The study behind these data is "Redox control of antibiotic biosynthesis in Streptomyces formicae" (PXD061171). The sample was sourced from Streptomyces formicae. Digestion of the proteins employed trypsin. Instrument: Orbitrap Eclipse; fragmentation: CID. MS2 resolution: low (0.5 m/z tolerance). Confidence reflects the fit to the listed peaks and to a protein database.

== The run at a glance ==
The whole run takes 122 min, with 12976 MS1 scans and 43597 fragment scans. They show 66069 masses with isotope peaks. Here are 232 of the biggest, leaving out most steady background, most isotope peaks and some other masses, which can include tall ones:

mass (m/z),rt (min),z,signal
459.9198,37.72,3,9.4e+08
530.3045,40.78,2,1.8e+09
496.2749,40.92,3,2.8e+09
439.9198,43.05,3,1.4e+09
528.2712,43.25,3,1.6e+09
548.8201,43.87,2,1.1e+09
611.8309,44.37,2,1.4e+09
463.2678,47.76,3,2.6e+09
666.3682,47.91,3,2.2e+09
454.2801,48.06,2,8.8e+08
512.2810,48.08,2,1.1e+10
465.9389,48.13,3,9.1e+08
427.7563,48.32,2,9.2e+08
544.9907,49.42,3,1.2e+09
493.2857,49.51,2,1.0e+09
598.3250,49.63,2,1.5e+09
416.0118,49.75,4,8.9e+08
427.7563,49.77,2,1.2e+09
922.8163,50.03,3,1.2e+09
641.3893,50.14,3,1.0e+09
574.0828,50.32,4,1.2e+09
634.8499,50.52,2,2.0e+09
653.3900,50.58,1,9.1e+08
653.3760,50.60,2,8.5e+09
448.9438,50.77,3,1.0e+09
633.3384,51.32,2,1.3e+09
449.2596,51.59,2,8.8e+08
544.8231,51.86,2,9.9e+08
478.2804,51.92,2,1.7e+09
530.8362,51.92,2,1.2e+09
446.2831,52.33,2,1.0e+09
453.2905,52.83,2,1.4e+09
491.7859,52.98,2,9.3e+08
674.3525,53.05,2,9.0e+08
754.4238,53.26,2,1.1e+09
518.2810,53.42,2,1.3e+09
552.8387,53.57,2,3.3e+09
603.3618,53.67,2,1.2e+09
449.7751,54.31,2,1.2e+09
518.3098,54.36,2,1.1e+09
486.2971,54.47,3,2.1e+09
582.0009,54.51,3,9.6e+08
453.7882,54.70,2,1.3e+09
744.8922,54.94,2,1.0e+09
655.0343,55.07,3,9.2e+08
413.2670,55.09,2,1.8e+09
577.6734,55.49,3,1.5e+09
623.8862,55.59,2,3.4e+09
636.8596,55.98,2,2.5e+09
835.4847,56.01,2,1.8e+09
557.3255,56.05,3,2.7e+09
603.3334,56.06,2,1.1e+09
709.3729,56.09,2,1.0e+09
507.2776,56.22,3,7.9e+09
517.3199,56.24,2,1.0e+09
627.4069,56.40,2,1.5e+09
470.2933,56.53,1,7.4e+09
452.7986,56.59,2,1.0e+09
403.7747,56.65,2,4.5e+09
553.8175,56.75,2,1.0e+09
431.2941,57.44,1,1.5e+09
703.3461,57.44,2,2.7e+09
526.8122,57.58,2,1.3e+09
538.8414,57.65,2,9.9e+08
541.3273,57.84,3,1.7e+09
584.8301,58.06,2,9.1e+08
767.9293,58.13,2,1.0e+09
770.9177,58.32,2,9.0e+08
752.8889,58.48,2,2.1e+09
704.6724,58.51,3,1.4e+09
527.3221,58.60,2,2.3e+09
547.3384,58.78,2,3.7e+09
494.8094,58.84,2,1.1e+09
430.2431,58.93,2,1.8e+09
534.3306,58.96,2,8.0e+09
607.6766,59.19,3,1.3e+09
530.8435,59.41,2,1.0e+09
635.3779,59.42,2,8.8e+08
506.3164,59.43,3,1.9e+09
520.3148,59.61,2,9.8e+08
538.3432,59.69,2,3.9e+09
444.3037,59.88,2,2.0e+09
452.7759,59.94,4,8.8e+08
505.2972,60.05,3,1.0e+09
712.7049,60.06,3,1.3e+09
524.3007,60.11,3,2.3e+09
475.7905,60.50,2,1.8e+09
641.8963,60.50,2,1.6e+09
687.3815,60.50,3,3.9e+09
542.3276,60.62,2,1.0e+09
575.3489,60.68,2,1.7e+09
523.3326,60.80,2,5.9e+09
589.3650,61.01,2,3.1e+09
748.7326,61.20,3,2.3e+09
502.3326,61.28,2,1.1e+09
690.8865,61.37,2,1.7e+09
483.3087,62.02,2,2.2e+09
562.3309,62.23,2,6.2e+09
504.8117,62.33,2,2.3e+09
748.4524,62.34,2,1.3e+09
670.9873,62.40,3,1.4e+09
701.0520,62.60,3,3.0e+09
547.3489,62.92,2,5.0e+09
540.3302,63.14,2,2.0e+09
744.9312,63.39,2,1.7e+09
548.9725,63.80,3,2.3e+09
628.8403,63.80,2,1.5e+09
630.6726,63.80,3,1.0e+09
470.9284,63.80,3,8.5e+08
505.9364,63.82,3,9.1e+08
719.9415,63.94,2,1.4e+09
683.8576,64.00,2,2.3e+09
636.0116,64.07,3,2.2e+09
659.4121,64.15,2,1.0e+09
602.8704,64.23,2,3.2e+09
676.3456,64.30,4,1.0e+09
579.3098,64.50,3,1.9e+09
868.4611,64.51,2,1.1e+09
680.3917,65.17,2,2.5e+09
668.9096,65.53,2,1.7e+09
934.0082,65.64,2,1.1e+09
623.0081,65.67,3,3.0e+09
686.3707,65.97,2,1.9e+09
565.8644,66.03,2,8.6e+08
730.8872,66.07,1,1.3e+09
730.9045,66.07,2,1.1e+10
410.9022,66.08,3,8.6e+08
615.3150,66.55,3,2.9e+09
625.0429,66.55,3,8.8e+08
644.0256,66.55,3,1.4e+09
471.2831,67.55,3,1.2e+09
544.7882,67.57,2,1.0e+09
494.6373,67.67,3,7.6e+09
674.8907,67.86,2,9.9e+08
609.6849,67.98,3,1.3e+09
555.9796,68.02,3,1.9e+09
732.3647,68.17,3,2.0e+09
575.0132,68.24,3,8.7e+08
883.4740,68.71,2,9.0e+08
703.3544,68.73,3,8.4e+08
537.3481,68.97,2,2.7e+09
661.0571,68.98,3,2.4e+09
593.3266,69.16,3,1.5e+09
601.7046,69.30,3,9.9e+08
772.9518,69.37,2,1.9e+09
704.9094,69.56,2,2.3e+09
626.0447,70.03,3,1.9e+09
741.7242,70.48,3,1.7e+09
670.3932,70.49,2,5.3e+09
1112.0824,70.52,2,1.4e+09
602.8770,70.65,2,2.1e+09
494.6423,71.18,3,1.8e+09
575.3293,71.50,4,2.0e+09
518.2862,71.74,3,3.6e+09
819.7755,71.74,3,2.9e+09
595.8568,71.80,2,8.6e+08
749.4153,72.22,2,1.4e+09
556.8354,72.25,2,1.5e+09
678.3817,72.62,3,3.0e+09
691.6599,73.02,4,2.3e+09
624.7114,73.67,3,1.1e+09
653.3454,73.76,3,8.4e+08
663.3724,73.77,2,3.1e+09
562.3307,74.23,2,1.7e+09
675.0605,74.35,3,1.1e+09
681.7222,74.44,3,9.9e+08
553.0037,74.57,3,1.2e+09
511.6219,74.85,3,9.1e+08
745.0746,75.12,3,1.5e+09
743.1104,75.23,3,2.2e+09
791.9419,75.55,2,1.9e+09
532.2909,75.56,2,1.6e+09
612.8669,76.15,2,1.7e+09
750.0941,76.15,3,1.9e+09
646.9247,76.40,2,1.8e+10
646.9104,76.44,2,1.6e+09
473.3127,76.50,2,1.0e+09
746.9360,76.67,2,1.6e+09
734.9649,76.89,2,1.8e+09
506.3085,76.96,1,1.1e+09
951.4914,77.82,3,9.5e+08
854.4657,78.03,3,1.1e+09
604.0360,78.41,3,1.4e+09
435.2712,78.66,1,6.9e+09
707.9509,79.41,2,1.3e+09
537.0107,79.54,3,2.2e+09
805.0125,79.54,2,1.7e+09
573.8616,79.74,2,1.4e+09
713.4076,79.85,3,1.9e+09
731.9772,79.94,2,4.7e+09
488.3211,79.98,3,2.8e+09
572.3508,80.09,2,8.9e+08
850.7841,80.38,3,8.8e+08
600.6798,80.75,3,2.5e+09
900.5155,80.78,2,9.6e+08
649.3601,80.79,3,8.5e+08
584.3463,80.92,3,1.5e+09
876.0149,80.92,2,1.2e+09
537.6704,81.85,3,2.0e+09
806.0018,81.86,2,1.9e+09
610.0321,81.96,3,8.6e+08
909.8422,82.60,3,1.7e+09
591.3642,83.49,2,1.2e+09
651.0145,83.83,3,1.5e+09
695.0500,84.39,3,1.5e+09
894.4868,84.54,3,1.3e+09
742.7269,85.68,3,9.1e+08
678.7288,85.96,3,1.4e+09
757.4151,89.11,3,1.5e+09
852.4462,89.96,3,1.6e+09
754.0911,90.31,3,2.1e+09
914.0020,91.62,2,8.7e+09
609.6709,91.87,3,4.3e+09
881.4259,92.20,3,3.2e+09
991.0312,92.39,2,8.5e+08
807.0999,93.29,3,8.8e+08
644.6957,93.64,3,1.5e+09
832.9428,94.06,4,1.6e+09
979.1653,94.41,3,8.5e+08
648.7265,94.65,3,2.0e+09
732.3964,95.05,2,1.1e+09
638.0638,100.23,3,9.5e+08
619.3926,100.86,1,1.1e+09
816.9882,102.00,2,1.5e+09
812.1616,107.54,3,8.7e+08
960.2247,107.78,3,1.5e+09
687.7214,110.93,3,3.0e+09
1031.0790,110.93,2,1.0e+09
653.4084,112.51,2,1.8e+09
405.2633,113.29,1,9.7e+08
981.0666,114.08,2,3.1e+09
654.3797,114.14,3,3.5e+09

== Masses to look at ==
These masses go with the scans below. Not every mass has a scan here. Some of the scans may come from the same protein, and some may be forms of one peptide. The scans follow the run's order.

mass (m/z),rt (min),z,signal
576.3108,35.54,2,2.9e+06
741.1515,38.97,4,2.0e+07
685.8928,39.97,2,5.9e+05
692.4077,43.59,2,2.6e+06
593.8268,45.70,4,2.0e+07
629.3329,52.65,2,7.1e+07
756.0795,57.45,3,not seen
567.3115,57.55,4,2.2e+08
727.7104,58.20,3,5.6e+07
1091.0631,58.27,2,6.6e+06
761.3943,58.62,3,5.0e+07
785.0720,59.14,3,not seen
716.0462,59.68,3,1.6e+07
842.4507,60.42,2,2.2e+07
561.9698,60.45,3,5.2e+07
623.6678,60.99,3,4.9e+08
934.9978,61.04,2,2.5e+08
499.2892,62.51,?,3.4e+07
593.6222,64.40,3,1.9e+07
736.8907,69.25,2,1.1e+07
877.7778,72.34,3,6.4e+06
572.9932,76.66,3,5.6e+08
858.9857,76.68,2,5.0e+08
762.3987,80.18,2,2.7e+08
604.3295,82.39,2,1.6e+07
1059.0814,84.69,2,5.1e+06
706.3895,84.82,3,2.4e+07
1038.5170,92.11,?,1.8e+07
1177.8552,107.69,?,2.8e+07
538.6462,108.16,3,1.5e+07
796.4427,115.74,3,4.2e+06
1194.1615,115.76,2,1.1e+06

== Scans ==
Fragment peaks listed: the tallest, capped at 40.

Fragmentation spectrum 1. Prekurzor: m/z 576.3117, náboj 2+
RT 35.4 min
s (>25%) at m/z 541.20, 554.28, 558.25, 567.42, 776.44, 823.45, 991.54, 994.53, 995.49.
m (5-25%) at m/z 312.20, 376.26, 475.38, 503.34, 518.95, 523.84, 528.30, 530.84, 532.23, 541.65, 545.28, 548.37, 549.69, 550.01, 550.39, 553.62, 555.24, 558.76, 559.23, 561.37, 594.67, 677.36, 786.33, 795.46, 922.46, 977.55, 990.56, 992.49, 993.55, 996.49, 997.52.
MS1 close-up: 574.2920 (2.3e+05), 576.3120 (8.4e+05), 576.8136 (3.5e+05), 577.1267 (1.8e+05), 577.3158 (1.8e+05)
Interpreted peaks: 312.20 [y3-NH3], 376.26 [b1], 475.38 [b2], 548.37 [a3], 567.42 [parent-H2O++], 677.36 [y6], 776.44 [y7], 795.46 [a5], 823.45 [b5], 977.55 [b7]
Proposed peptides: {"(tmtpro)-AVTSC(cam)PGR": "95%"}
From: Right handed beta helix domain-containing protein (KY5_0207c, A0A291Q157)

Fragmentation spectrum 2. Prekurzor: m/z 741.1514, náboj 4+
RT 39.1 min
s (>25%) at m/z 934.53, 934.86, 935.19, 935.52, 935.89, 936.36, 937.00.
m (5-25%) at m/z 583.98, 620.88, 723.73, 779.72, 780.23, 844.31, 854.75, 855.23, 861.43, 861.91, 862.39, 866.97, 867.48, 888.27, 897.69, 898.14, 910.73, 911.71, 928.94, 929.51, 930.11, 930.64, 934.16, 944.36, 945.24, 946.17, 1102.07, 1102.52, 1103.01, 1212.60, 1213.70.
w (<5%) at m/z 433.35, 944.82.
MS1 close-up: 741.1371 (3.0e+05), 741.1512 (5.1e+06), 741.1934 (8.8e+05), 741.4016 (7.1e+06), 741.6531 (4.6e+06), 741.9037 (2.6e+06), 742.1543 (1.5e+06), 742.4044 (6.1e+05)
Interpreted peaks: 433.35 [b1], 620.88 [b8++], 855.23 [b19+++], 861.43 [y14++], 866.97 [b12-NH3++ or b12-H2O++], 897.69 [b20+++], 1102.52 [y18++], 1212.60 [y10], 1213.70 [y10 M+1]
Proposed peptides: {"(tmtpro)-QVARPQQQPQQRPQQYAPQQPR": "90%"}
From: non-specific serine/threonine protein kinase (KY5_3134c, A0A291Q948)

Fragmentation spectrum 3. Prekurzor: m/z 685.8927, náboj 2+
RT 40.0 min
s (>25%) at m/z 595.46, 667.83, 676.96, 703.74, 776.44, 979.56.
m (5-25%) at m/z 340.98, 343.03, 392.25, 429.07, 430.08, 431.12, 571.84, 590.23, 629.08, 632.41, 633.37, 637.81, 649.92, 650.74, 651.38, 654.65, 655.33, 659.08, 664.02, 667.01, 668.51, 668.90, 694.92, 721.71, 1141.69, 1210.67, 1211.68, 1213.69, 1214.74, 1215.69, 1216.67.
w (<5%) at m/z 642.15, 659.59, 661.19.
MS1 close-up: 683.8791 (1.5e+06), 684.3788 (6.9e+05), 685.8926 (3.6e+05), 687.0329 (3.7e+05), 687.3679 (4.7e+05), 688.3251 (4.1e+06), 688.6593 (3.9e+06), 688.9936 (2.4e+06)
Interpreted peaks: 392.25 [b1], 590.23 [b3], 595.46 [y3], 633.37 [a4], 676.96 [parent-H2O++], 776.44 [b5], 979.56 [y7]
Proposed peptides: {"(tmtpro)-SPTADGSK(tmtpro)": "95%"}
From: Neutral metalloproteinase (KY5_0630c, A0A291Q2C1)

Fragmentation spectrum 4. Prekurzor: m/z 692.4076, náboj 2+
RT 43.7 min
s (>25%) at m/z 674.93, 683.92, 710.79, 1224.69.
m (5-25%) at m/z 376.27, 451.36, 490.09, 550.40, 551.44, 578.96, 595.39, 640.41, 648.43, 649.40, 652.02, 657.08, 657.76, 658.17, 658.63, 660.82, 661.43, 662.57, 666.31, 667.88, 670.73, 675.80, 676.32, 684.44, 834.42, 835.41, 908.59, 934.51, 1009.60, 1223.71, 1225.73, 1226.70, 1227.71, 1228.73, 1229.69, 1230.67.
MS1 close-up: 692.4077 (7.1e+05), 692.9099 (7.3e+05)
Interpreted peaks: 376.27 [b1], 451.36 [y1], 550.40 [y2], 834.42 [b6]
Proposed peptides: {"(tmtpro)-ATGNADVK(tmtpro)": "60%"}
From: Ornithine carbamoyltransferase (KY5_6118, A0A291QHZ9), if the peptide is right

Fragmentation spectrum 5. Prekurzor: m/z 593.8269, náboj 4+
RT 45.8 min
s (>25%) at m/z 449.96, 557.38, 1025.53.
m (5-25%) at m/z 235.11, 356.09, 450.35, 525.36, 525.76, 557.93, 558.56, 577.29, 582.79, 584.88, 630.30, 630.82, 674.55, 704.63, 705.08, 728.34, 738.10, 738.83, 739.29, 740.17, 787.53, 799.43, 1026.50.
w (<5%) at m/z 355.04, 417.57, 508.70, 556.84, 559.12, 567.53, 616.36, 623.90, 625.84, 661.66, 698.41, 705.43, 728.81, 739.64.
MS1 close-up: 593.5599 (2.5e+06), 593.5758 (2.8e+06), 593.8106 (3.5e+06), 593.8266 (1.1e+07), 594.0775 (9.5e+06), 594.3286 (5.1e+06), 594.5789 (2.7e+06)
Interpreted peaks: 449.96 [y10+++], 525.36 [y12+++], 557.38 [y8++], 625.84 [y9++], 630.30 [b8++], 674.55 [y10++], 698.41 [b3], 738.83 [y11++], 787.53 [y12++], 799.43 [b4], 1025.53 [b6], 1026.50 [b6 M+1]
Proposed peptides: {"(tmtpro)-EYTTPEPHPSGARPPK(tmtpro)": "90%"}
From: Isoprenyl transferase (KY5_2614c, A0A291Q7P7)

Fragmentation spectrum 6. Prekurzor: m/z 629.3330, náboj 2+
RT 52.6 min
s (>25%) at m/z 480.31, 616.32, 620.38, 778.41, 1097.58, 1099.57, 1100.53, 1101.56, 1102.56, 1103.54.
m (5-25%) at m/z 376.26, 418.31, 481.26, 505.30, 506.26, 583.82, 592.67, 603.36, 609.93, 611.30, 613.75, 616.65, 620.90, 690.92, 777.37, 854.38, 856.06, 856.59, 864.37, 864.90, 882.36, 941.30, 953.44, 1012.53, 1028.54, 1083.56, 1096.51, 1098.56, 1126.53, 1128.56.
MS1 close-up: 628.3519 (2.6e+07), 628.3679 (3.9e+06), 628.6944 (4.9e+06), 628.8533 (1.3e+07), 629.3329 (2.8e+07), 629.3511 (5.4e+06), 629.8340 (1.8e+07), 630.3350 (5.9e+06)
Interpreted peaks: 376.26 [b1], 480.31 [y4], 481.26 [y4 M+1], 620.38 [parent-H2O++], 778.41 [b4], 864.37 [y7-H2O], 882.36 [y7], 1012.53 [b6], 1083.56 [b7]
Proposed peptides: {"(tmtpro)-AC(cam)LEYAAR": "99%"}
From: Isoprenyl transferase (KY5_2614c, A0A291Q7P7)

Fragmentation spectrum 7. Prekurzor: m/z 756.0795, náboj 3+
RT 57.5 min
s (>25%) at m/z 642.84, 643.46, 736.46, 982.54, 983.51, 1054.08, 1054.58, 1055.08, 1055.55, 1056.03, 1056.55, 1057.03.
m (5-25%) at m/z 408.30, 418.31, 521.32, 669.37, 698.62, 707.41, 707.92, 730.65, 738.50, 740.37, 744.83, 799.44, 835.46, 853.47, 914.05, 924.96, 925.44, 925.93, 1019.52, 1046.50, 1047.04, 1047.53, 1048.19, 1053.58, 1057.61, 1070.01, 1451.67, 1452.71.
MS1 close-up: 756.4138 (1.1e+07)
Interpreted peaks: 408.30 [b5++], 418.31 [b1], 521.32 [b7++], 642.84 [b9++], 669.37 [y6], 698.62 [b10-H2O++], 707.41 [b10++], 740.37 [y7], 799.44 [b12++], 853.47 [y8], 914.05 [b15++], 925.44 [y17++], 982.54 [y9 or b16++], 1047.04 [b17++], 1451.67 [y13], 1452.71 [y13 M+1]
Proposed peptides: {"(tmtpro)-LGIARPEQDEIAAASHQR": "99%"}
From: Probable acetyl-CoA acetyltransferase (KY5_5517, A0A291QGG5)

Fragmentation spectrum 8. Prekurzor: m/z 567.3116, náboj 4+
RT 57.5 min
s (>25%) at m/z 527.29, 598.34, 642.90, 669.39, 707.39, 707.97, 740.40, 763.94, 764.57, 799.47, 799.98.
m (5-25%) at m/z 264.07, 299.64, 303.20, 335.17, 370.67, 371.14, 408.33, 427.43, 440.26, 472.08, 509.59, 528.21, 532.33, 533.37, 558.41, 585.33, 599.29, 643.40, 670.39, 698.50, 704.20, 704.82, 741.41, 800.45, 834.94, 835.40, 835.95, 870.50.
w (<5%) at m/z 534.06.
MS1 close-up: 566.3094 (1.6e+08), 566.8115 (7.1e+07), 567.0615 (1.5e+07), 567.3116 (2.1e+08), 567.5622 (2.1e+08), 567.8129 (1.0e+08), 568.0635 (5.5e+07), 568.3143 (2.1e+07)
The same neutral mass as scan 7, in a different charge state and at about the same time. The peaks in common include scan 7's b5++, b9++, b10++, b12++, y6 and y7.
Interpreted peaks: 264.07 [y4++], 299.64 [y5++], 303.20 [y2], 335.17 [y6++], 370.67 [y7++], 408.33 [b5++], 427.43 [y8++], 440.26 [y3], 527.29 [y4], 528.21 [y4 M+1], 585.33 [b8++], 598.34 [y5], 599.29 [y5 M+1], 642.90 [b9++], 669.39 [y6], 670.39 [y6 M+1], 707.39 [b10++], 740.40 [y7], 741.41 [y7 M+1], 763.94 [b11++], 799.47 [b12++], 834.94 [b13++], 870.50 [b14++]
Proposed peptides: {"(tmtpro)-LGIARPEQDEIAAASHQR": "99%"}
From: Probable acetyl-CoA acetyltransferase (KY5_5517, A0A291QGG5)

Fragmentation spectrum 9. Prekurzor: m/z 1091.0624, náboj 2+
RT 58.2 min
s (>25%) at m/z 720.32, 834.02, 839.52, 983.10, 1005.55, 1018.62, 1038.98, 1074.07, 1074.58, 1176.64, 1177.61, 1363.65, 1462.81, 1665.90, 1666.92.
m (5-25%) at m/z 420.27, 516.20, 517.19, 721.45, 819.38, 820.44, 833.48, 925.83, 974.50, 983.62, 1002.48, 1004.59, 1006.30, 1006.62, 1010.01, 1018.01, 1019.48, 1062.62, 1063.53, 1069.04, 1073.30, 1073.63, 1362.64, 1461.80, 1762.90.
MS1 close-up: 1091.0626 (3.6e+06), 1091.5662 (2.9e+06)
Interpreted peaks: 420.27 [b1], 516.20 [y5], 720.32 [b4], 721.45 [b4 M+1], 819.38 [b5], 820.44 [b5 M+1], 833.48 [b10++], 1005.55 [y7], 1018.01 [b14++], 1062.62 [b7], 1176.64 [y9], 1362.64 [y10], 1461.80 [y11], 1665.90 [b10], 1762.90 [b11]
Proposed peptides: {"(tmtpro)-DANDVWGNGK(tmtpro)PSNAQ": "99%"}
From: Neutral metalloproteinase (KY5_0630c, A0A291Q2C1)

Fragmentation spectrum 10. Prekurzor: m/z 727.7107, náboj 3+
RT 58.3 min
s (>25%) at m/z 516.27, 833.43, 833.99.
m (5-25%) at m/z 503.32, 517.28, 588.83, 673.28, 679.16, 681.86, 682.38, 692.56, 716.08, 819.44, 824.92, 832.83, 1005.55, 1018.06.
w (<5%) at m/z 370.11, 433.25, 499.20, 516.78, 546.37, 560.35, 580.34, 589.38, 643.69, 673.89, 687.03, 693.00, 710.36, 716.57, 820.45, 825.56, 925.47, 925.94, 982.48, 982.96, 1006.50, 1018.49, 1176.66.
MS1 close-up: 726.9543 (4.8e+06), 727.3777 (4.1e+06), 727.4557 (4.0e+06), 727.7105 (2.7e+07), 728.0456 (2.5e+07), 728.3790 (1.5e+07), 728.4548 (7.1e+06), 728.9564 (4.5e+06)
The same neutral mass as scan 9, in a different charge state and at about the same time. Recurring here: scan 9's b5, b10++, b14++ and y5.
Interpreted peaks: 499.20 [y5-NH3], 516.27 [y5], 560.35 [y8++], 588.83 [y9++ or b8++], 673.28 [y10-H2O++ or y10-NH3++], 681.86 [y10++], 819.44 [b5], 820.45 [b5 M+1], 833.43 [b10++], 925.47 [b12++], 982.48 [b13++], 1005.55 [b6 or y7], 1018.06 [b14++]
Proposed peptides: {"(tmtpro)-DANDVWGNGK(tmtpro)PSNAQ": "99%"}
From: Neutral metalloproteinase (KY5_0630c, A0A291Q2C1)

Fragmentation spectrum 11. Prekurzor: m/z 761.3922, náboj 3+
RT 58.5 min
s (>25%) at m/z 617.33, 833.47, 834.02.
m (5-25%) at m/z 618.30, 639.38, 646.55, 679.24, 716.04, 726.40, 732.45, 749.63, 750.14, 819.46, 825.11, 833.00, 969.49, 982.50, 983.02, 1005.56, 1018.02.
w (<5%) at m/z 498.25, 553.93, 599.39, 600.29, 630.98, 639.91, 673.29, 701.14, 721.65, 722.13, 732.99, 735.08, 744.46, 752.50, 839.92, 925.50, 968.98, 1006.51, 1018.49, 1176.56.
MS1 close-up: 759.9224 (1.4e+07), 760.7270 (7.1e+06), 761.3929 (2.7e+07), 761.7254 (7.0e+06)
Against scan 10, this peptide measures about 101.04 Da heavier. Shared peaks include that scan's b5, b10++, b12++, b13++ and b14++. Shifted by that mass, divided by the ion's charge: that scan's y5 to 617.33 (y6 here), y10++ to 732.45 (y11++ here).
Interpreted peaks: 553.93 [y8++], 599.39 [y6-H2O], 617.33 [y6], 618.30 [y6 M+1], 639.38 [y10++], 732.45 [y11++], 819.46 [b5], 833.47 [b10++], 925.50 [b12++], 982.50 [b13++], 1005.56 [b6], 1006.51 [b6 M+1], 1018.02 [b14++], 1176.56 [b8]
Proposed peptides: {"(tmtpro)-DANDVWGNGK(tmtpro)PSNAQT": "99%"}
From: Neutral metalloproteinase (KY5_0630c, A0A291Q2C1)

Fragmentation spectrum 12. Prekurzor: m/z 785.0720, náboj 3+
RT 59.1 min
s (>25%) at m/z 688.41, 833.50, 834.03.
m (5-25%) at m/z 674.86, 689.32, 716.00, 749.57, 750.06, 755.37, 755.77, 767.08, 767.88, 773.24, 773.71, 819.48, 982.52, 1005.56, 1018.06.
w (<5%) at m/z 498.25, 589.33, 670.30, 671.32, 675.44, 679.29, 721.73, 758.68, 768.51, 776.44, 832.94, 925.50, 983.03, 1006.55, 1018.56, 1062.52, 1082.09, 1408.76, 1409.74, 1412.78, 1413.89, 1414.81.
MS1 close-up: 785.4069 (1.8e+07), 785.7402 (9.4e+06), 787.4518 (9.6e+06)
Relative to scan 11, this peptide measures about 71.04 Da heavier. Recurring here: scan 11's b5, b6, b10++, b12++, b13++ and b14++. Shifted by that mass, divided by the ion's charge: that scan's y6 to 688.41 (y7 here), y10++ to 674.86 (y11++ here), y11++ to 767.88 (y12++ here).
Interpreted peaks: 670.30 [y7-H2O], 674.86 [y11++], 688.41 [y7], 689.32 [y7 M+1], 767.88 [y12++], 819.48 [b5], 833.50 [b10++], 925.50 [b12++], 982.52 [b13++], 1005.56 [b6], 1006.55 [b6 M+1], 1018.06 [b14++], 1062.52 [b7], 1082.09 [b15++]
Proposed peptides: {"(tmtpro)-DANDVWGNGK(tmtpro)PSNAQTA": "99%"}
From: Neutral metalloproteinase (KY5_0630c, A0A291Q2C1)

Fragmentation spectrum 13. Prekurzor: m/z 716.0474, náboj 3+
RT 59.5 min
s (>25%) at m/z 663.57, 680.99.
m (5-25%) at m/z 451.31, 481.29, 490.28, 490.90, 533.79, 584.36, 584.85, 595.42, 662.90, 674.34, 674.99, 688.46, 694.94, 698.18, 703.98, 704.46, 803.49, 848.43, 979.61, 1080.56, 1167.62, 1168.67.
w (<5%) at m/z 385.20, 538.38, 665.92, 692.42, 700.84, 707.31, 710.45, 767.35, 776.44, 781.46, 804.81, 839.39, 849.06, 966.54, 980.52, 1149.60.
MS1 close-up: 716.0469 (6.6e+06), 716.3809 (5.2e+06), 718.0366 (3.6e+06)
Relative to scan 3, the neutral mass is about 775.35 Da heavier. Recurring here: scan 3's y3 and y7. Shifted by that mass: scan 3's b1 to 1167.62 (b8 here).
Interpreted peaks: 451.31 [y1], 481.29 [y7-H2O++], 490.28 [y7++], 533.79 [y8++], 538.38 [y2], 584.36 [b8++], 595.42 [y3], 663.57 [y10-H2O++], 674.34 [b10-H2O++], 688.46 [b4], 692.42 [y4-H2O], 710.45 [y4], 776.44 [b12++], 781.46 [y5], 803.49 [b5], 839.39 [b14-H2O++], 848.43 [b14++], 966.54 [b6], 979.61 [y7], 980.52 [y7 M+1], 1080.56 [b7], 1149.60 [b8-H2O], 1167.62 [b8], 1168.67 [b8 M+1]
Proposed peptides: {"(tmtpro)-INGVDYNSPTADGSK(tmtpro)": "99%"}
From: Neutral metalloproteinase (KY5_0630c, A0A291Q2C1)

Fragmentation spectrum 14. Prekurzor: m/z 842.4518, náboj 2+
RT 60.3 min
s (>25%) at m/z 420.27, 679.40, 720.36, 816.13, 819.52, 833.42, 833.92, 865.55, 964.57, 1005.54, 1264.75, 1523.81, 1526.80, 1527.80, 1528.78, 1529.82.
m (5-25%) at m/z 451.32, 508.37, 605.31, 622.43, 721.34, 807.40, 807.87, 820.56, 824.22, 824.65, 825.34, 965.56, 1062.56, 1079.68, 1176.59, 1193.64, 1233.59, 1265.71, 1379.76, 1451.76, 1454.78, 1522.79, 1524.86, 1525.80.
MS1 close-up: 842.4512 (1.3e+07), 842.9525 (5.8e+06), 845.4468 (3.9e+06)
Compared with scan 9, this peptide measures about 497.22 Da lighter. The peaks in common include scan 9's b1, b4, b5 and b7. Moved by the same mass: scan 9's y7 to 508.37 (y2 here), y9 to 679.40 (y4 here), y10 to 865.55 (y5 here), y11 to 964.57 (y6 here).
Interpreted peaks: 420.27 [b1], 451.32 [y1], 508.37 [y2], 605.31 [b3], 622.43 [y3], 679.40 [y4], 720.36 [b4], 721.34 [b4 M+1], 819.52 [b5], 820.56 [b5 M+1], 833.92 [parent-H2O++], 865.55 [y5], 964.57 [y6], 965.56 [y6 M+1], 1005.54 [b6], 1062.56 [b7], 1079.68 [y7], 1176.59 [b8], 1193.64 [y8], 1233.59 [b9], 1264.75 [y9], 1265.71 [y9 M+1]
Proposed peptides: {"(tmtpro)-DANDVWGNGK(tmtpro)": "99%"}
From: Neutral metalloproteinase (KY5_0630c, A0A291Q2C1)

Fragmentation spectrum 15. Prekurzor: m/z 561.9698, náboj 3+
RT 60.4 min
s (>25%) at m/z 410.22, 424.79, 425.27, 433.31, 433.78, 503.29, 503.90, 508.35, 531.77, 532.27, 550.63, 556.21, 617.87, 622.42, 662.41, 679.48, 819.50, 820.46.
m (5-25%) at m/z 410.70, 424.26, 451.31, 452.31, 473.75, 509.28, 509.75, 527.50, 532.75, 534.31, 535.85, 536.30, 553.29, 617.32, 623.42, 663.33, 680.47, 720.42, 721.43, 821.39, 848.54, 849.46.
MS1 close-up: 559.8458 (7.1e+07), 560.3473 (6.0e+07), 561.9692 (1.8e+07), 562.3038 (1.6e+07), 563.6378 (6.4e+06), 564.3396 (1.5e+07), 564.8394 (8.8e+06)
The same neutral mass as scan 14, at another charge and at about the same time. The peaks in common include scan 14's b4, b5, y1, y2, y3 and y4.
Interpreted peaks: 410.22 [b5++], 433.31 [y5++ or y1-H2O], 451.31 [y1], 473.75 [y6-H2O++], 503.29 [b6++], 508.35 [y2], 509.28 [y2 M+1], 531.77 [b7++], 556.21 [parent-H2O+++], 617.32 [b9++], 622.42 [y3], 623.42 [y3 M+1], 679.48 [y4], 680.47 [y4 M+1], 720.42 [b4], 721.43 [b4 M+1], 819.50 [b5], 848.54 [y5-NH3], 849.46 [y5-NH3 M+1]
Proposed peptides: {"(tmtpro)-DANDVWGNGK(tmtpro)": "99%"}
From: Neutral metalloproteinase (KY5_0630c, A0A291Q2C1)

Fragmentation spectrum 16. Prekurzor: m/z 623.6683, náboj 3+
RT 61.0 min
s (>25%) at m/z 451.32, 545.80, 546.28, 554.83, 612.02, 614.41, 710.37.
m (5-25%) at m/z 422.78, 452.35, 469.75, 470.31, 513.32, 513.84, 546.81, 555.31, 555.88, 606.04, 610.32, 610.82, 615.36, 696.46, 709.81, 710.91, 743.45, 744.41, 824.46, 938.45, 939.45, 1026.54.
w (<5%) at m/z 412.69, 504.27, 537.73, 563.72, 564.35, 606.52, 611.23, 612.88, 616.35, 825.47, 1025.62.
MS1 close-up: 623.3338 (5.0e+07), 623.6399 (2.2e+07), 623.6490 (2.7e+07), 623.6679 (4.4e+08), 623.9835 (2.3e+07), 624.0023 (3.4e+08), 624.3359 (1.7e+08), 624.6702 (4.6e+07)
Interpreted peaks: 412.69 [b5++], 422.78 [y4++], 451.32 [y1], 452.35 [y1 M+1], 469.75 [b6++], 504.27 [b7-H2O++], 513.32 [b7++], 554.83 [b8-H2O++], 563.72 [b8++], 614.41 [y2], 615.36 [y2 M+1], 696.46 [b3], 709.81 [b10++], 743.45 [y3], 744.41 [y3 M+1], 824.46 [b5], 825.47 [b5 M+1], 938.45 [b6], 939.45 [b6 M+1], 1025.62 [b7]
Proposed peptides: {"(tmtpro)-DLYGANSTEYK(tmtpro)": "99%"}
From: Neutral metalloproteinase (KY5_0630c, A0A291Q2C1)

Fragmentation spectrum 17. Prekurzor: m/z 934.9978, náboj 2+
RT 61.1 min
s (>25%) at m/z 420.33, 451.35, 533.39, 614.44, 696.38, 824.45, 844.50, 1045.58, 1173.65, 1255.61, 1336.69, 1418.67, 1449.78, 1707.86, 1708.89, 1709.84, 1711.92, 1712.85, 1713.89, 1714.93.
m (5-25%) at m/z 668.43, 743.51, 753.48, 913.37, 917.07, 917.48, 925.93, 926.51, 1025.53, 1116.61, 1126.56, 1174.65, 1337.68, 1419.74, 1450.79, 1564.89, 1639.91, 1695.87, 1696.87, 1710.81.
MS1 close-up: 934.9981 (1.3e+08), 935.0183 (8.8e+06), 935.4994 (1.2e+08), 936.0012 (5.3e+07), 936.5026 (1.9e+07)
Same neutral mass as scan 16, at another charge and at about the same time. Shared peaks include scan 16's b3, b5, b7, y1, y2 and y3.
Interpreted peaks: 420.33 [b1], 451.35 [y1], 533.39 [b2], 614.44 [y2], 668.43 [a3], 696.38 [b3], 743.51 [y3], 753.48 [b4], 824.45 [b5], 844.50 [y4], 925.93 [parent-H2O++], 1025.53 [b7], 1045.58 [y6], 1116.61 [y7], 1126.56 [b8], 1173.65 [y8], 1174.65 [y8 M+1], 1255.61 [b9], 1336.69 [y9], 1337.68 [y9 M+1], 1418.67 [b10], 1419.74 [b10 M+1], 1449.78 [y10], 1450.79 [y10 M+1]
Proposed peptides: {"(tmtpro)-DLYGANSTEYK(tmtpro)": "99%"}
From: Neutral metalloproteinase (KY5_0630c, A0A291Q2C1)

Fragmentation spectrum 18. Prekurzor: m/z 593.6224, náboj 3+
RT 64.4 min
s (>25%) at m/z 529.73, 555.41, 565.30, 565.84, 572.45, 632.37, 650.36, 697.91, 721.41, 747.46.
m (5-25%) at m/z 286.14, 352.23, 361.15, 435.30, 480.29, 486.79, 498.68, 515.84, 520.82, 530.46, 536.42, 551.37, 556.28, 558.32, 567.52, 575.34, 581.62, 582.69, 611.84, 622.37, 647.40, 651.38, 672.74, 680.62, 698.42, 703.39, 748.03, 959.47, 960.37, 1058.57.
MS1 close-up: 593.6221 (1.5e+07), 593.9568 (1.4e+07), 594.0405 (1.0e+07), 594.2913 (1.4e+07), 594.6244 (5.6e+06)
Interpreted peaks: 352.23 [y7-H2O++], 361.15 [y7++], 435.30 [y3], 480.29 [b7++], 520.82 [b8-H2O++], 529.73 [b8++], 536.42 [y4], 565.30 [b9++], 575.34 [y5-H2O], 622.37 [b11++], 632.37 [y6-H2O], 650.36 [y6], 651.38 [y6 M+1], 672.74 [b12++], 703.39 [y7-H2O], 721.41 [y7], 959.47 [b7], 960.37 [b7 M+1], 1058.57 [b8]
Proposed peptides: {"IHWTYEEVAGGTLM(ox)R": "90%"}
From: PKS cyclase/dehydratase (KY5_6666c, A0A291QJP1)

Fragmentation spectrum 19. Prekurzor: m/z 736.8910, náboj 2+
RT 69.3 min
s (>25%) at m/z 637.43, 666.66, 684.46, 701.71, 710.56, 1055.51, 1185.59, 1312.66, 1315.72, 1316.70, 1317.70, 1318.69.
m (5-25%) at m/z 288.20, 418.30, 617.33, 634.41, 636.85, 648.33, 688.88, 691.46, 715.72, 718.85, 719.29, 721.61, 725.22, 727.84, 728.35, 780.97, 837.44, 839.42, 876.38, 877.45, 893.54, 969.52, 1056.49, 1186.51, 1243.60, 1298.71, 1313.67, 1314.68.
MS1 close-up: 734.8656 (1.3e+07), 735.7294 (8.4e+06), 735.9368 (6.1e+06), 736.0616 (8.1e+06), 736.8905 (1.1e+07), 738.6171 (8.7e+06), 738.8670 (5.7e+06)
Interpreted peaks: 288.20 [y2], 418.30 [b1], 617.33 [b3-NH3], 634.41 [b3], 727.84 [parent-H2O++], 839.42 [y6], 893.54 [b5], 1055.51 [y8], 1185.59 [b7], 1186.51 [b7 M+1], 1298.71 [b8]
Proposed peptides: {"(tmtpro)-LSEVC(cam)YEIR": "99%"}
From: alanine transaminase (KY5_6595c, A0A291QJJ0)

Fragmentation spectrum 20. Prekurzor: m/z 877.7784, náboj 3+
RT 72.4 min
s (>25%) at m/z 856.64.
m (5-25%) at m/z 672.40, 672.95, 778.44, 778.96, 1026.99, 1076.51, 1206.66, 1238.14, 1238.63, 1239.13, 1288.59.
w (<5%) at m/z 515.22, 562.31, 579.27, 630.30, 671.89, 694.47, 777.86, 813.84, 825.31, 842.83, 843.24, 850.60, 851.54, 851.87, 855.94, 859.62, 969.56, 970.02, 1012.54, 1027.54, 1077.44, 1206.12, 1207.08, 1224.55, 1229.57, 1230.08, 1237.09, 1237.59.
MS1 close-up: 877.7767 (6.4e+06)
Interpreted peaks: 579.27 [y4], 672.40 [b6++], 694.47 [y5], 778.44 [b8++], 969.56 [b12++], 1076.51 [y9], 1077.44 [y9 M+1], 1288.59 [y11]
Proposed peptides: {"(tmtpro)-QEFAMK(tmtpro)PDAPVDDAWM(ox)R": "90%"}
From: PKS cyclase/dehydratase (KY5_6666c, A0A291QJP1)

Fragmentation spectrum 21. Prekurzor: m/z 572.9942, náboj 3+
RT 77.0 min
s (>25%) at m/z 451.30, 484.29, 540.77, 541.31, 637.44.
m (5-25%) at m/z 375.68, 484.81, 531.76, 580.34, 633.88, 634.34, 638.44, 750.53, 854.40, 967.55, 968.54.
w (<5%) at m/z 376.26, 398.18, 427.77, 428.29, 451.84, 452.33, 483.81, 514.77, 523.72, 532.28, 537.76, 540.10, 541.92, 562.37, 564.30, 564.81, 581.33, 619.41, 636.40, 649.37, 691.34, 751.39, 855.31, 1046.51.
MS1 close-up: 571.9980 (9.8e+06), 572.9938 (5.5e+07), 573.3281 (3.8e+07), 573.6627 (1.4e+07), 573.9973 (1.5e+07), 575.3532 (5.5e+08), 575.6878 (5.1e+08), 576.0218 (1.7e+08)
Interpreted peaks: 375.68 [y4++], 427.77 [b5++], 451.30 [y1], 484.29 [b6++], 531.76 [b7-H2O++], 540.77 [b7++], 580.34 [y2], 581.33 [y2 M+1], 619.41 [y3-H2O], 633.88 [b9++], 637.44 [y3], 638.44 [y3 M+1], 649.37 [y9++], 691.34 [b4], 750.53 [y4], 751.39 [y4 M+1], 854.40 [b5], 855.31 [b5 M+1], 967.55 [b6], 968.54 [b6 M+1]
Proposed peptides: {"(tmtpro)-DVGDYLIGEK(tmtpro)": "99%"}
From: Neutral metalloproteinase (KY5_0630c, A0A291Q2C1)

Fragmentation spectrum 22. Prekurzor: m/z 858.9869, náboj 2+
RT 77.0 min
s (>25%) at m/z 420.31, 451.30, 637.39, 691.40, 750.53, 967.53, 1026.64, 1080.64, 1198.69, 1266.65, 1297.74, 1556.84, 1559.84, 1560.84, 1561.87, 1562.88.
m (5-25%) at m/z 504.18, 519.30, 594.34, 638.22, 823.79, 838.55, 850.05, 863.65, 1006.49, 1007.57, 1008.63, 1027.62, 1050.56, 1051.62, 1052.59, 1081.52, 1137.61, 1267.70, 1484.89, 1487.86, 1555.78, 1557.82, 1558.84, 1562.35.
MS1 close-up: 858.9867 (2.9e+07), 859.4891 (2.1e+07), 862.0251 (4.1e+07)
The same neutral mass as scan 21, in a different charge state and at about the same time. Shared peaks include that scan's b4, b6, y1, y3 and y4.
Interpreted peaks: 420.31 [b1], 451.30 [y1], 519.30 [b2], 637.39 [y3], 638.22 [y3 M+1], 691.40 [b4], 750.53 [y4], 850.05 [parent-H2O++], 863.65 [y5], 967.53 [b6], 1026.64 [y6], 1027.62 [y6 M+1], 1052.59 [a7], 1080.64 [b7], 1081.52 [b7 M+1], 1137.61 [b8], 1198.69 [y8], 1266.65 [b9], 1267.70 [b9 M+1], 1297.74 [y9]
Proposed peptides: {"(tmtpro)-DVGDYLIGEK(tmtpro)": "99%"}
From: Neutral metalloproteinase (KY5_0630c, A0A291Q2C1)

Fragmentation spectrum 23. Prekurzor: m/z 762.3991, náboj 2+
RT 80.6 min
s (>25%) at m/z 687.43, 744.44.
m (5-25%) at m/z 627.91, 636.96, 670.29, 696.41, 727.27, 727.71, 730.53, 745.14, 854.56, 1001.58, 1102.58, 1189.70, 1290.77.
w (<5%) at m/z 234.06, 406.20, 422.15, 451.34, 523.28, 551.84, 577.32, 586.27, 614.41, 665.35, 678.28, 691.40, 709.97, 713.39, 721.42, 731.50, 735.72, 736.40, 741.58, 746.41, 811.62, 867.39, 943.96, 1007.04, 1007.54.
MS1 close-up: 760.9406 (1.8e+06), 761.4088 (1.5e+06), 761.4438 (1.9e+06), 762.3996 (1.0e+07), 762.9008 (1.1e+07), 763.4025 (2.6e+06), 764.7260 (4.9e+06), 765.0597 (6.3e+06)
Interpreted peaks: 234.06 [y2], 422.15 [y4], 523.28 [y5], 670.29 [y6], 691.40 [b4], 854.56 [b5], 1001.58 [b6], 1102.58 [b7], 1189.70 [b8], 1290.77 [b9]
Proposed peptides: {"(tmtpro)-ALTTYFTSTTN": "90%"}
From: Neutral metalloproteinase (KY5_0630c, A0A291Q2C1)

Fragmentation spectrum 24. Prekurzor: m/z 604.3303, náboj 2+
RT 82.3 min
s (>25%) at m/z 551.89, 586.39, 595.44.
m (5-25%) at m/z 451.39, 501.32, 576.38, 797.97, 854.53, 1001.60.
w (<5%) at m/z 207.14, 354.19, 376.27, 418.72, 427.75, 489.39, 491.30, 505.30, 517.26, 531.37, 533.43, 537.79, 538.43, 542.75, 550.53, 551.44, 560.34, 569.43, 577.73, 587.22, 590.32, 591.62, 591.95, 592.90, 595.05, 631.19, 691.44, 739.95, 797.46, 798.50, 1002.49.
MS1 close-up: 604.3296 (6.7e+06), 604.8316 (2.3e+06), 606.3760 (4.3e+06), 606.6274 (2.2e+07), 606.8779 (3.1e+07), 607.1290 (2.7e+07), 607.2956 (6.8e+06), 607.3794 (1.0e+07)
Relative to scan 23, this peptide measures about 316.14 Da lighter. Shared peaks include scan 23's b4, b5 and b6. Moved by the same mass: that scan's y5 to 207.14 (y2 here), y6 to 354.19 (y3 here).
Interpreted peaks: 207.14 [y2], 354.19 [y3], 376.27 [b1], 489.39 [b2], 517.26 [y4], 590.32 [b3], 595.44 [parent-H2O++], 691.44 [b4], 854.53 [b5], 1001.60 [b6], 1002.49 [b6 M+1]
Proposed peptides: {"(tmtpro)-ALTTYFTS": "99%"}
From: Neutral metalloproteinase (KY5_0630c, A0A291Q2C1)

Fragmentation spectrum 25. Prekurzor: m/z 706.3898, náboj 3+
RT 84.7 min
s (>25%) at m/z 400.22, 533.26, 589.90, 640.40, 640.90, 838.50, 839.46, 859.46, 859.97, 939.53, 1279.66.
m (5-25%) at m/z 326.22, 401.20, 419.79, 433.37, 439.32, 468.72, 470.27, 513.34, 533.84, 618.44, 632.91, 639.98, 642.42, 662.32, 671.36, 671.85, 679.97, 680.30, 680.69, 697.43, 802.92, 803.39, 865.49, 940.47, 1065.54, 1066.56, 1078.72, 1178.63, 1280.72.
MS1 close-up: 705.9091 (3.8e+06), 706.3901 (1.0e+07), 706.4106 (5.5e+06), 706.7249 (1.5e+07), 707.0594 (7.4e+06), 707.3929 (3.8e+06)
Interpreted peaks: 400.22 [y3], 401.20 [y3 M+1], 419.79 [y7++], 433.37 [b5++], 468.72 [b6++], 470.27 [y8++], 513.34 [y4], 533.26 [b7++], 589.90 [b8++], 640.40 [b9++], 642.42 [y5], 679.97 [b10-H2O++], 802.92 [b12++], 838.50 [y7], 839.46 [y7 M+1], 859.46 [b13++], 865.49 [b5], 939.53 [y8], 940.47 [y8 M+1], 1065.54 [b7], 1066.56 [b7 M+1], 1178.63 [b8], 1279.66 [b9], 1280.72 [b9 M+1]
Proposed peptides: {"(tmtpro)-NGIFEAEITPVEIPQR": "90%"}
From: Probable acetyl-CoA acetyltransferase (KY5_5517, A0A291QGG5)

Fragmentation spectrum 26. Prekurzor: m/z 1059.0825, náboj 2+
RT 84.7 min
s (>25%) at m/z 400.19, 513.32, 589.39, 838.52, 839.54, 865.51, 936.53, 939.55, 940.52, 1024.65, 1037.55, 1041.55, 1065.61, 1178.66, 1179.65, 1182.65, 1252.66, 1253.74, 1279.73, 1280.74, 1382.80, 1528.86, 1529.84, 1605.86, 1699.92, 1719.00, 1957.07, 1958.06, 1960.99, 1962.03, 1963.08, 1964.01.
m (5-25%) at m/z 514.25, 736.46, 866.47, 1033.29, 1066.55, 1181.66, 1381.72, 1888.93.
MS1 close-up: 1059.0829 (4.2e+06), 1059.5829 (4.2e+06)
The same neutral mass as scan 25, in a different charge state and at about the same time. The peaks in common include that scan's b5, b7, b8, b9, y3, y4, y7 and y8.
Interpreted peaks: 400.19 [y3], 513.32 [y4], 514.25 [y4 M+1], 589.39 [b3], 736.46 [b4], 838.52 [y7], 839.54 [y7 M+1], 865.51 [b5], 866.47 [b5 M+1], 936.53 [b6], 939.55 [y8], 1037.55 [a7], 1065.61 [b7], 1066.55 [b7 M+1], 1178.66 [b8], 1181.66 [y10], 1252.66 [y11], 1279.73 [b9], 1381.72 [y12], 1528.86 [y13], 1699.92 [b13-H2O]
Proposed peptides: {"(tmtpro)-NGIFEAEITPVEIPQR": "99%"}
From: Probable acetyl-CoA acetyltransferase (KY5_5517, A0A291QGG5)

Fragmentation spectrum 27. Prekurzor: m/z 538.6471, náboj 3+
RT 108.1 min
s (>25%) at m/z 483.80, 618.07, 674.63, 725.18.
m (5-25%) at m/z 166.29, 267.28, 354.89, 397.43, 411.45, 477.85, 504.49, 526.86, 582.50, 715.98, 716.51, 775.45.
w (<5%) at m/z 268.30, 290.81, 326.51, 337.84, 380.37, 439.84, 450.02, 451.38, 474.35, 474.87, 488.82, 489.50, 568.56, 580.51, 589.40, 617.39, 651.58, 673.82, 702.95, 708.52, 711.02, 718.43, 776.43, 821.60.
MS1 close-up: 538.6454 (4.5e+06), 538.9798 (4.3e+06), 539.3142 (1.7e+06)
Interpreted peaks: nothing assigned
Proposed peptides: unidentified

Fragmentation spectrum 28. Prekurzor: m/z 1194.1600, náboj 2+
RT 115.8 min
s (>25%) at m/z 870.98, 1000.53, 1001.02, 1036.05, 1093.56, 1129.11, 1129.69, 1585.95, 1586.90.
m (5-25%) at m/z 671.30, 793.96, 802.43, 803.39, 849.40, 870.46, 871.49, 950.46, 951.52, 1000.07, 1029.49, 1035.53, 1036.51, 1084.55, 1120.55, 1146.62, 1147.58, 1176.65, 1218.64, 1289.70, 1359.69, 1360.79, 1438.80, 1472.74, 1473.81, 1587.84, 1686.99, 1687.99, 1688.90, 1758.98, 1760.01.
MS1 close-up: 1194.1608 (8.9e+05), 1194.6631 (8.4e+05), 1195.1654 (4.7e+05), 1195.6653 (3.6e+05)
Interpreted peaks: 802.43 [y8], 849.40 [b5], 950.46 [b6], 951.52 [b6 M+1], 1029.49 [b7-H2O], 1129.69 [b8-NH3], 1146.62 [b8], 1147.58 [b8 M+1], 1359.69 [b11], 1472.74 [b12], 1585.95 [b13], 1686.99 [b14]
Proposed peptides: {"(tmtpro)-ENGPFTPVAAALLTAQIADAL": "90%"}
From: non-specific serine/threonine protein kinase (KY5_3134c, A0A291Q948)

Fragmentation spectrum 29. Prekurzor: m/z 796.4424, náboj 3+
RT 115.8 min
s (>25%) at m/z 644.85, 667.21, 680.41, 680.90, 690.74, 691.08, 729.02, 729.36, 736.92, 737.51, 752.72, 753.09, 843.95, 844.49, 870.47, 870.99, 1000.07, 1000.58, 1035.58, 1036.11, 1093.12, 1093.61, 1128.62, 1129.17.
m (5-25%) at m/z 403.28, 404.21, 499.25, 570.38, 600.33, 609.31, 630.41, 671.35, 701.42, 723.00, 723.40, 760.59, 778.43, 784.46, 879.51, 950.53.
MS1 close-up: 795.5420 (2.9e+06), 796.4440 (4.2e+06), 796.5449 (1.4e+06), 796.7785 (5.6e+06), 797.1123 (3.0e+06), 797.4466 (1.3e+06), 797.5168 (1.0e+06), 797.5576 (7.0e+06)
Interpreted peaks: 609.31 [b9++], 630.41 [y6], 644.85 [b10++], 671.35 [b11-H2O++], 680.41 [b11++], 701.42 [y7], 736.92 [b12++], 784.46 [y8-H2O or b13-H2O++], 843.95 [b14++], 870.47 [b15-H2O++], 879.51 [b15++], 950.53 [b6], 1000.07 [b17++], 1035.58 [b18++], 1093.12 [b19++], 1128.62 [b20++]
Proposed peptides: {"(tmtpro)-ENGPFTPVAAALLTAQIADAL": "60%"}
From: non-specific serine/threonine protein kinase (KY5_3134c, A0A291Q948), if the peptide is right

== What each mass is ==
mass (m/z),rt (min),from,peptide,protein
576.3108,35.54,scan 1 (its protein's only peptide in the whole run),(tmtpro)-AVTSC(cam)PGR,Right handed beta helix domain-containing protein (A0A291Q157) (rests on one peptide)
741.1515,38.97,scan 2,(tmtpro)-QVARPQQQPQQRPQQYAPQQPR,non-specific serine/threonine protein kinase (A0A291Q948)
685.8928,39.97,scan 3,(tmtpro)-SPTADGSK(tmtpro),Neutral metalloproteinase (A0A291Q2C1)
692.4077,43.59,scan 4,(tmtpro)-ATGNADVK(tmtpro) (uncertain),"Ornithine carbamoyltransferase (A0A291QHZ9), if the peptide is right"
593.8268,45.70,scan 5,(tmtpro)-EYTTPEPHPSGARPPK(tmtpro),Isoprenyl transferase (A0A291Q7P7)
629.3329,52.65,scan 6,(tmtpro)-AC(cam)LEYAAR,Isoprenyl transferase (A0A291Q7P7)
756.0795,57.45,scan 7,(tmtpro)-LGIARPEQDEIAAASHQR,Probable acetyl-CoA acetyltransferase (A0A291QGG5)
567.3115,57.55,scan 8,(tmtpro)-LGIARPEQDEIAAASHQR,Probable acetyl-CoA acetyltransferase (A0A291QGG5)
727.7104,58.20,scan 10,(tmtpro)-DANDVWGNGK(tmtpro)PSNAQ,Neutral metalloproteinase (A0A291Q2C1)
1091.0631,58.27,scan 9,(tmtpro)-DANDVWGNGK(tmtpro)PSNAQ,Neutral metalloproteinase (A0A291Q2C1)
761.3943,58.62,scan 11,(tmtpro)-DANDVWGNGK(tmtpro)PSNAQT,Neutral metalloproteinase (A0A291Q2C1)
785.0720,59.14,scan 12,(tmtpro)-DANDVWGNGK(tmtpro)PSNAQTA,Neutral metalloproteinase (A0A291Q2C1)
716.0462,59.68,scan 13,(tmtpro)-INGVDYNSPTADGSK(tmtpro),Neutral metalloproteinase (A0A291Q2C1)
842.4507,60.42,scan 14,(tmtpro)-DANDVWGNGK(tmtpro),Neutral metalloproteinase (A0A291Q2C1)
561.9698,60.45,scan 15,(tmtpro)-DANDVWGNGK(tmtpro),Neutral metalloproteinase (A0A291Q2C1)
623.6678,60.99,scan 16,(tmtpro)-DLYGANSTEYK(tmtpro),Neutral metalloproteinase (A0A291Q2C1)
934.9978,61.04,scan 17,(tmtpro)-DLYGANSTEYK(tmtpro),Neutral metalloproteinase (A0A291Q2C1)
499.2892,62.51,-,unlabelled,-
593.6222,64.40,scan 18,IHWTYEEVAGGTLM(ox)R,PKS cyclase/dehydratase (A0A291QJP1)
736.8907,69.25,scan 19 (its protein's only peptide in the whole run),(tmtpro)-LSEVC(cam)YEIR,alanine transaminase (A0A291QJJ0) (rests on one peptide)
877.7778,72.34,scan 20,(tmtpro)-QEFAMK(tmtpro)PDAPVDDAWM(ox)R,PKS cyclase/dehydratase (A0A291QJP1)
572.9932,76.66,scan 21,(tmtpro)-DVGDYLIGEK(tmtpro),Neutral metalloproteinase (A0A291Q2C1)
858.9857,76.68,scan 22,(tmtpro)-DVGDYLIGEK(tmtpro),Neutral metalloproteinase (A0A291Q2C1)
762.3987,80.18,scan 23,(tmtpro)-ALTTYFTSTTN,Neutral metalloproteinase (A0A291Q2C1)
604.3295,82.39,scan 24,(tmtpro)-ALTTYFTS,Neutral metalloproteinase (A0A291Q2C1)
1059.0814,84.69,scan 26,(tmtpro)-NGIFEAEITPVEIPQR,Probable acetyl-CoA acetyltransferase (A0A291QGG5)
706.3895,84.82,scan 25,(tmtpro)-NGIFEAEITPVEIPQR,Probable acetyl-CoA acetyltransferase (A0A291QGG5)
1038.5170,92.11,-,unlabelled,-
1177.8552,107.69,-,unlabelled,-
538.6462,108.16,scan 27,unlabelled,-
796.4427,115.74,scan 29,(tmtpro)-ENGPFTPVAAALLTAQIADAL (uncertain),"non-specific serine/threonine protein kinase (A0A291Q948), if the peptide is right"
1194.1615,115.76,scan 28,(tmtpro)-ENGPFTPVAAALLTAQIADAL,non-specific serine/threonine protein kinase (A0A291Q948)

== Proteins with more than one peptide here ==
- Scans 2 and 28: 2 peptides of non-specific serine/threonine protein kinase (KY5_3134c, A0A291Q948). These scans cover residues 110-130 and 417-438 of its 552 residues. Scan 29 may belong here too.
- Scans 3, 9, 10, 11, 12, 13, 14, 15, 16, 17, 21, 22, 23 and 24: 10 peptides of Neutral metalloproteinase (KY5_0630c, A0A291Q2C1). These scans cover residues 268-284, 400-409, 467-481, 497-507 and 521-531 of its 543 residues.
- Scans 5 and 6: 2 peptides of Isoprenyl transferase (KY5_2614c, A0A291Q7P7). These scans cover residues 13-28 and 249-256 of its 273 residues.
- Scans 7, 8, 25 and 26: 2 peptides of Probable acetyl-CoA acetyltransferase (KY5_5517, A0A291QGG5). These scans cover residues 173-190 and 197-212 of its 400 residues.
- Scans 18 and 20: 2 peptides of PKS cyclase/dehydratase (KY5_6666c, A0A291QJP1). These scans cover residues 93-107 and 110-126 of its 153 residues.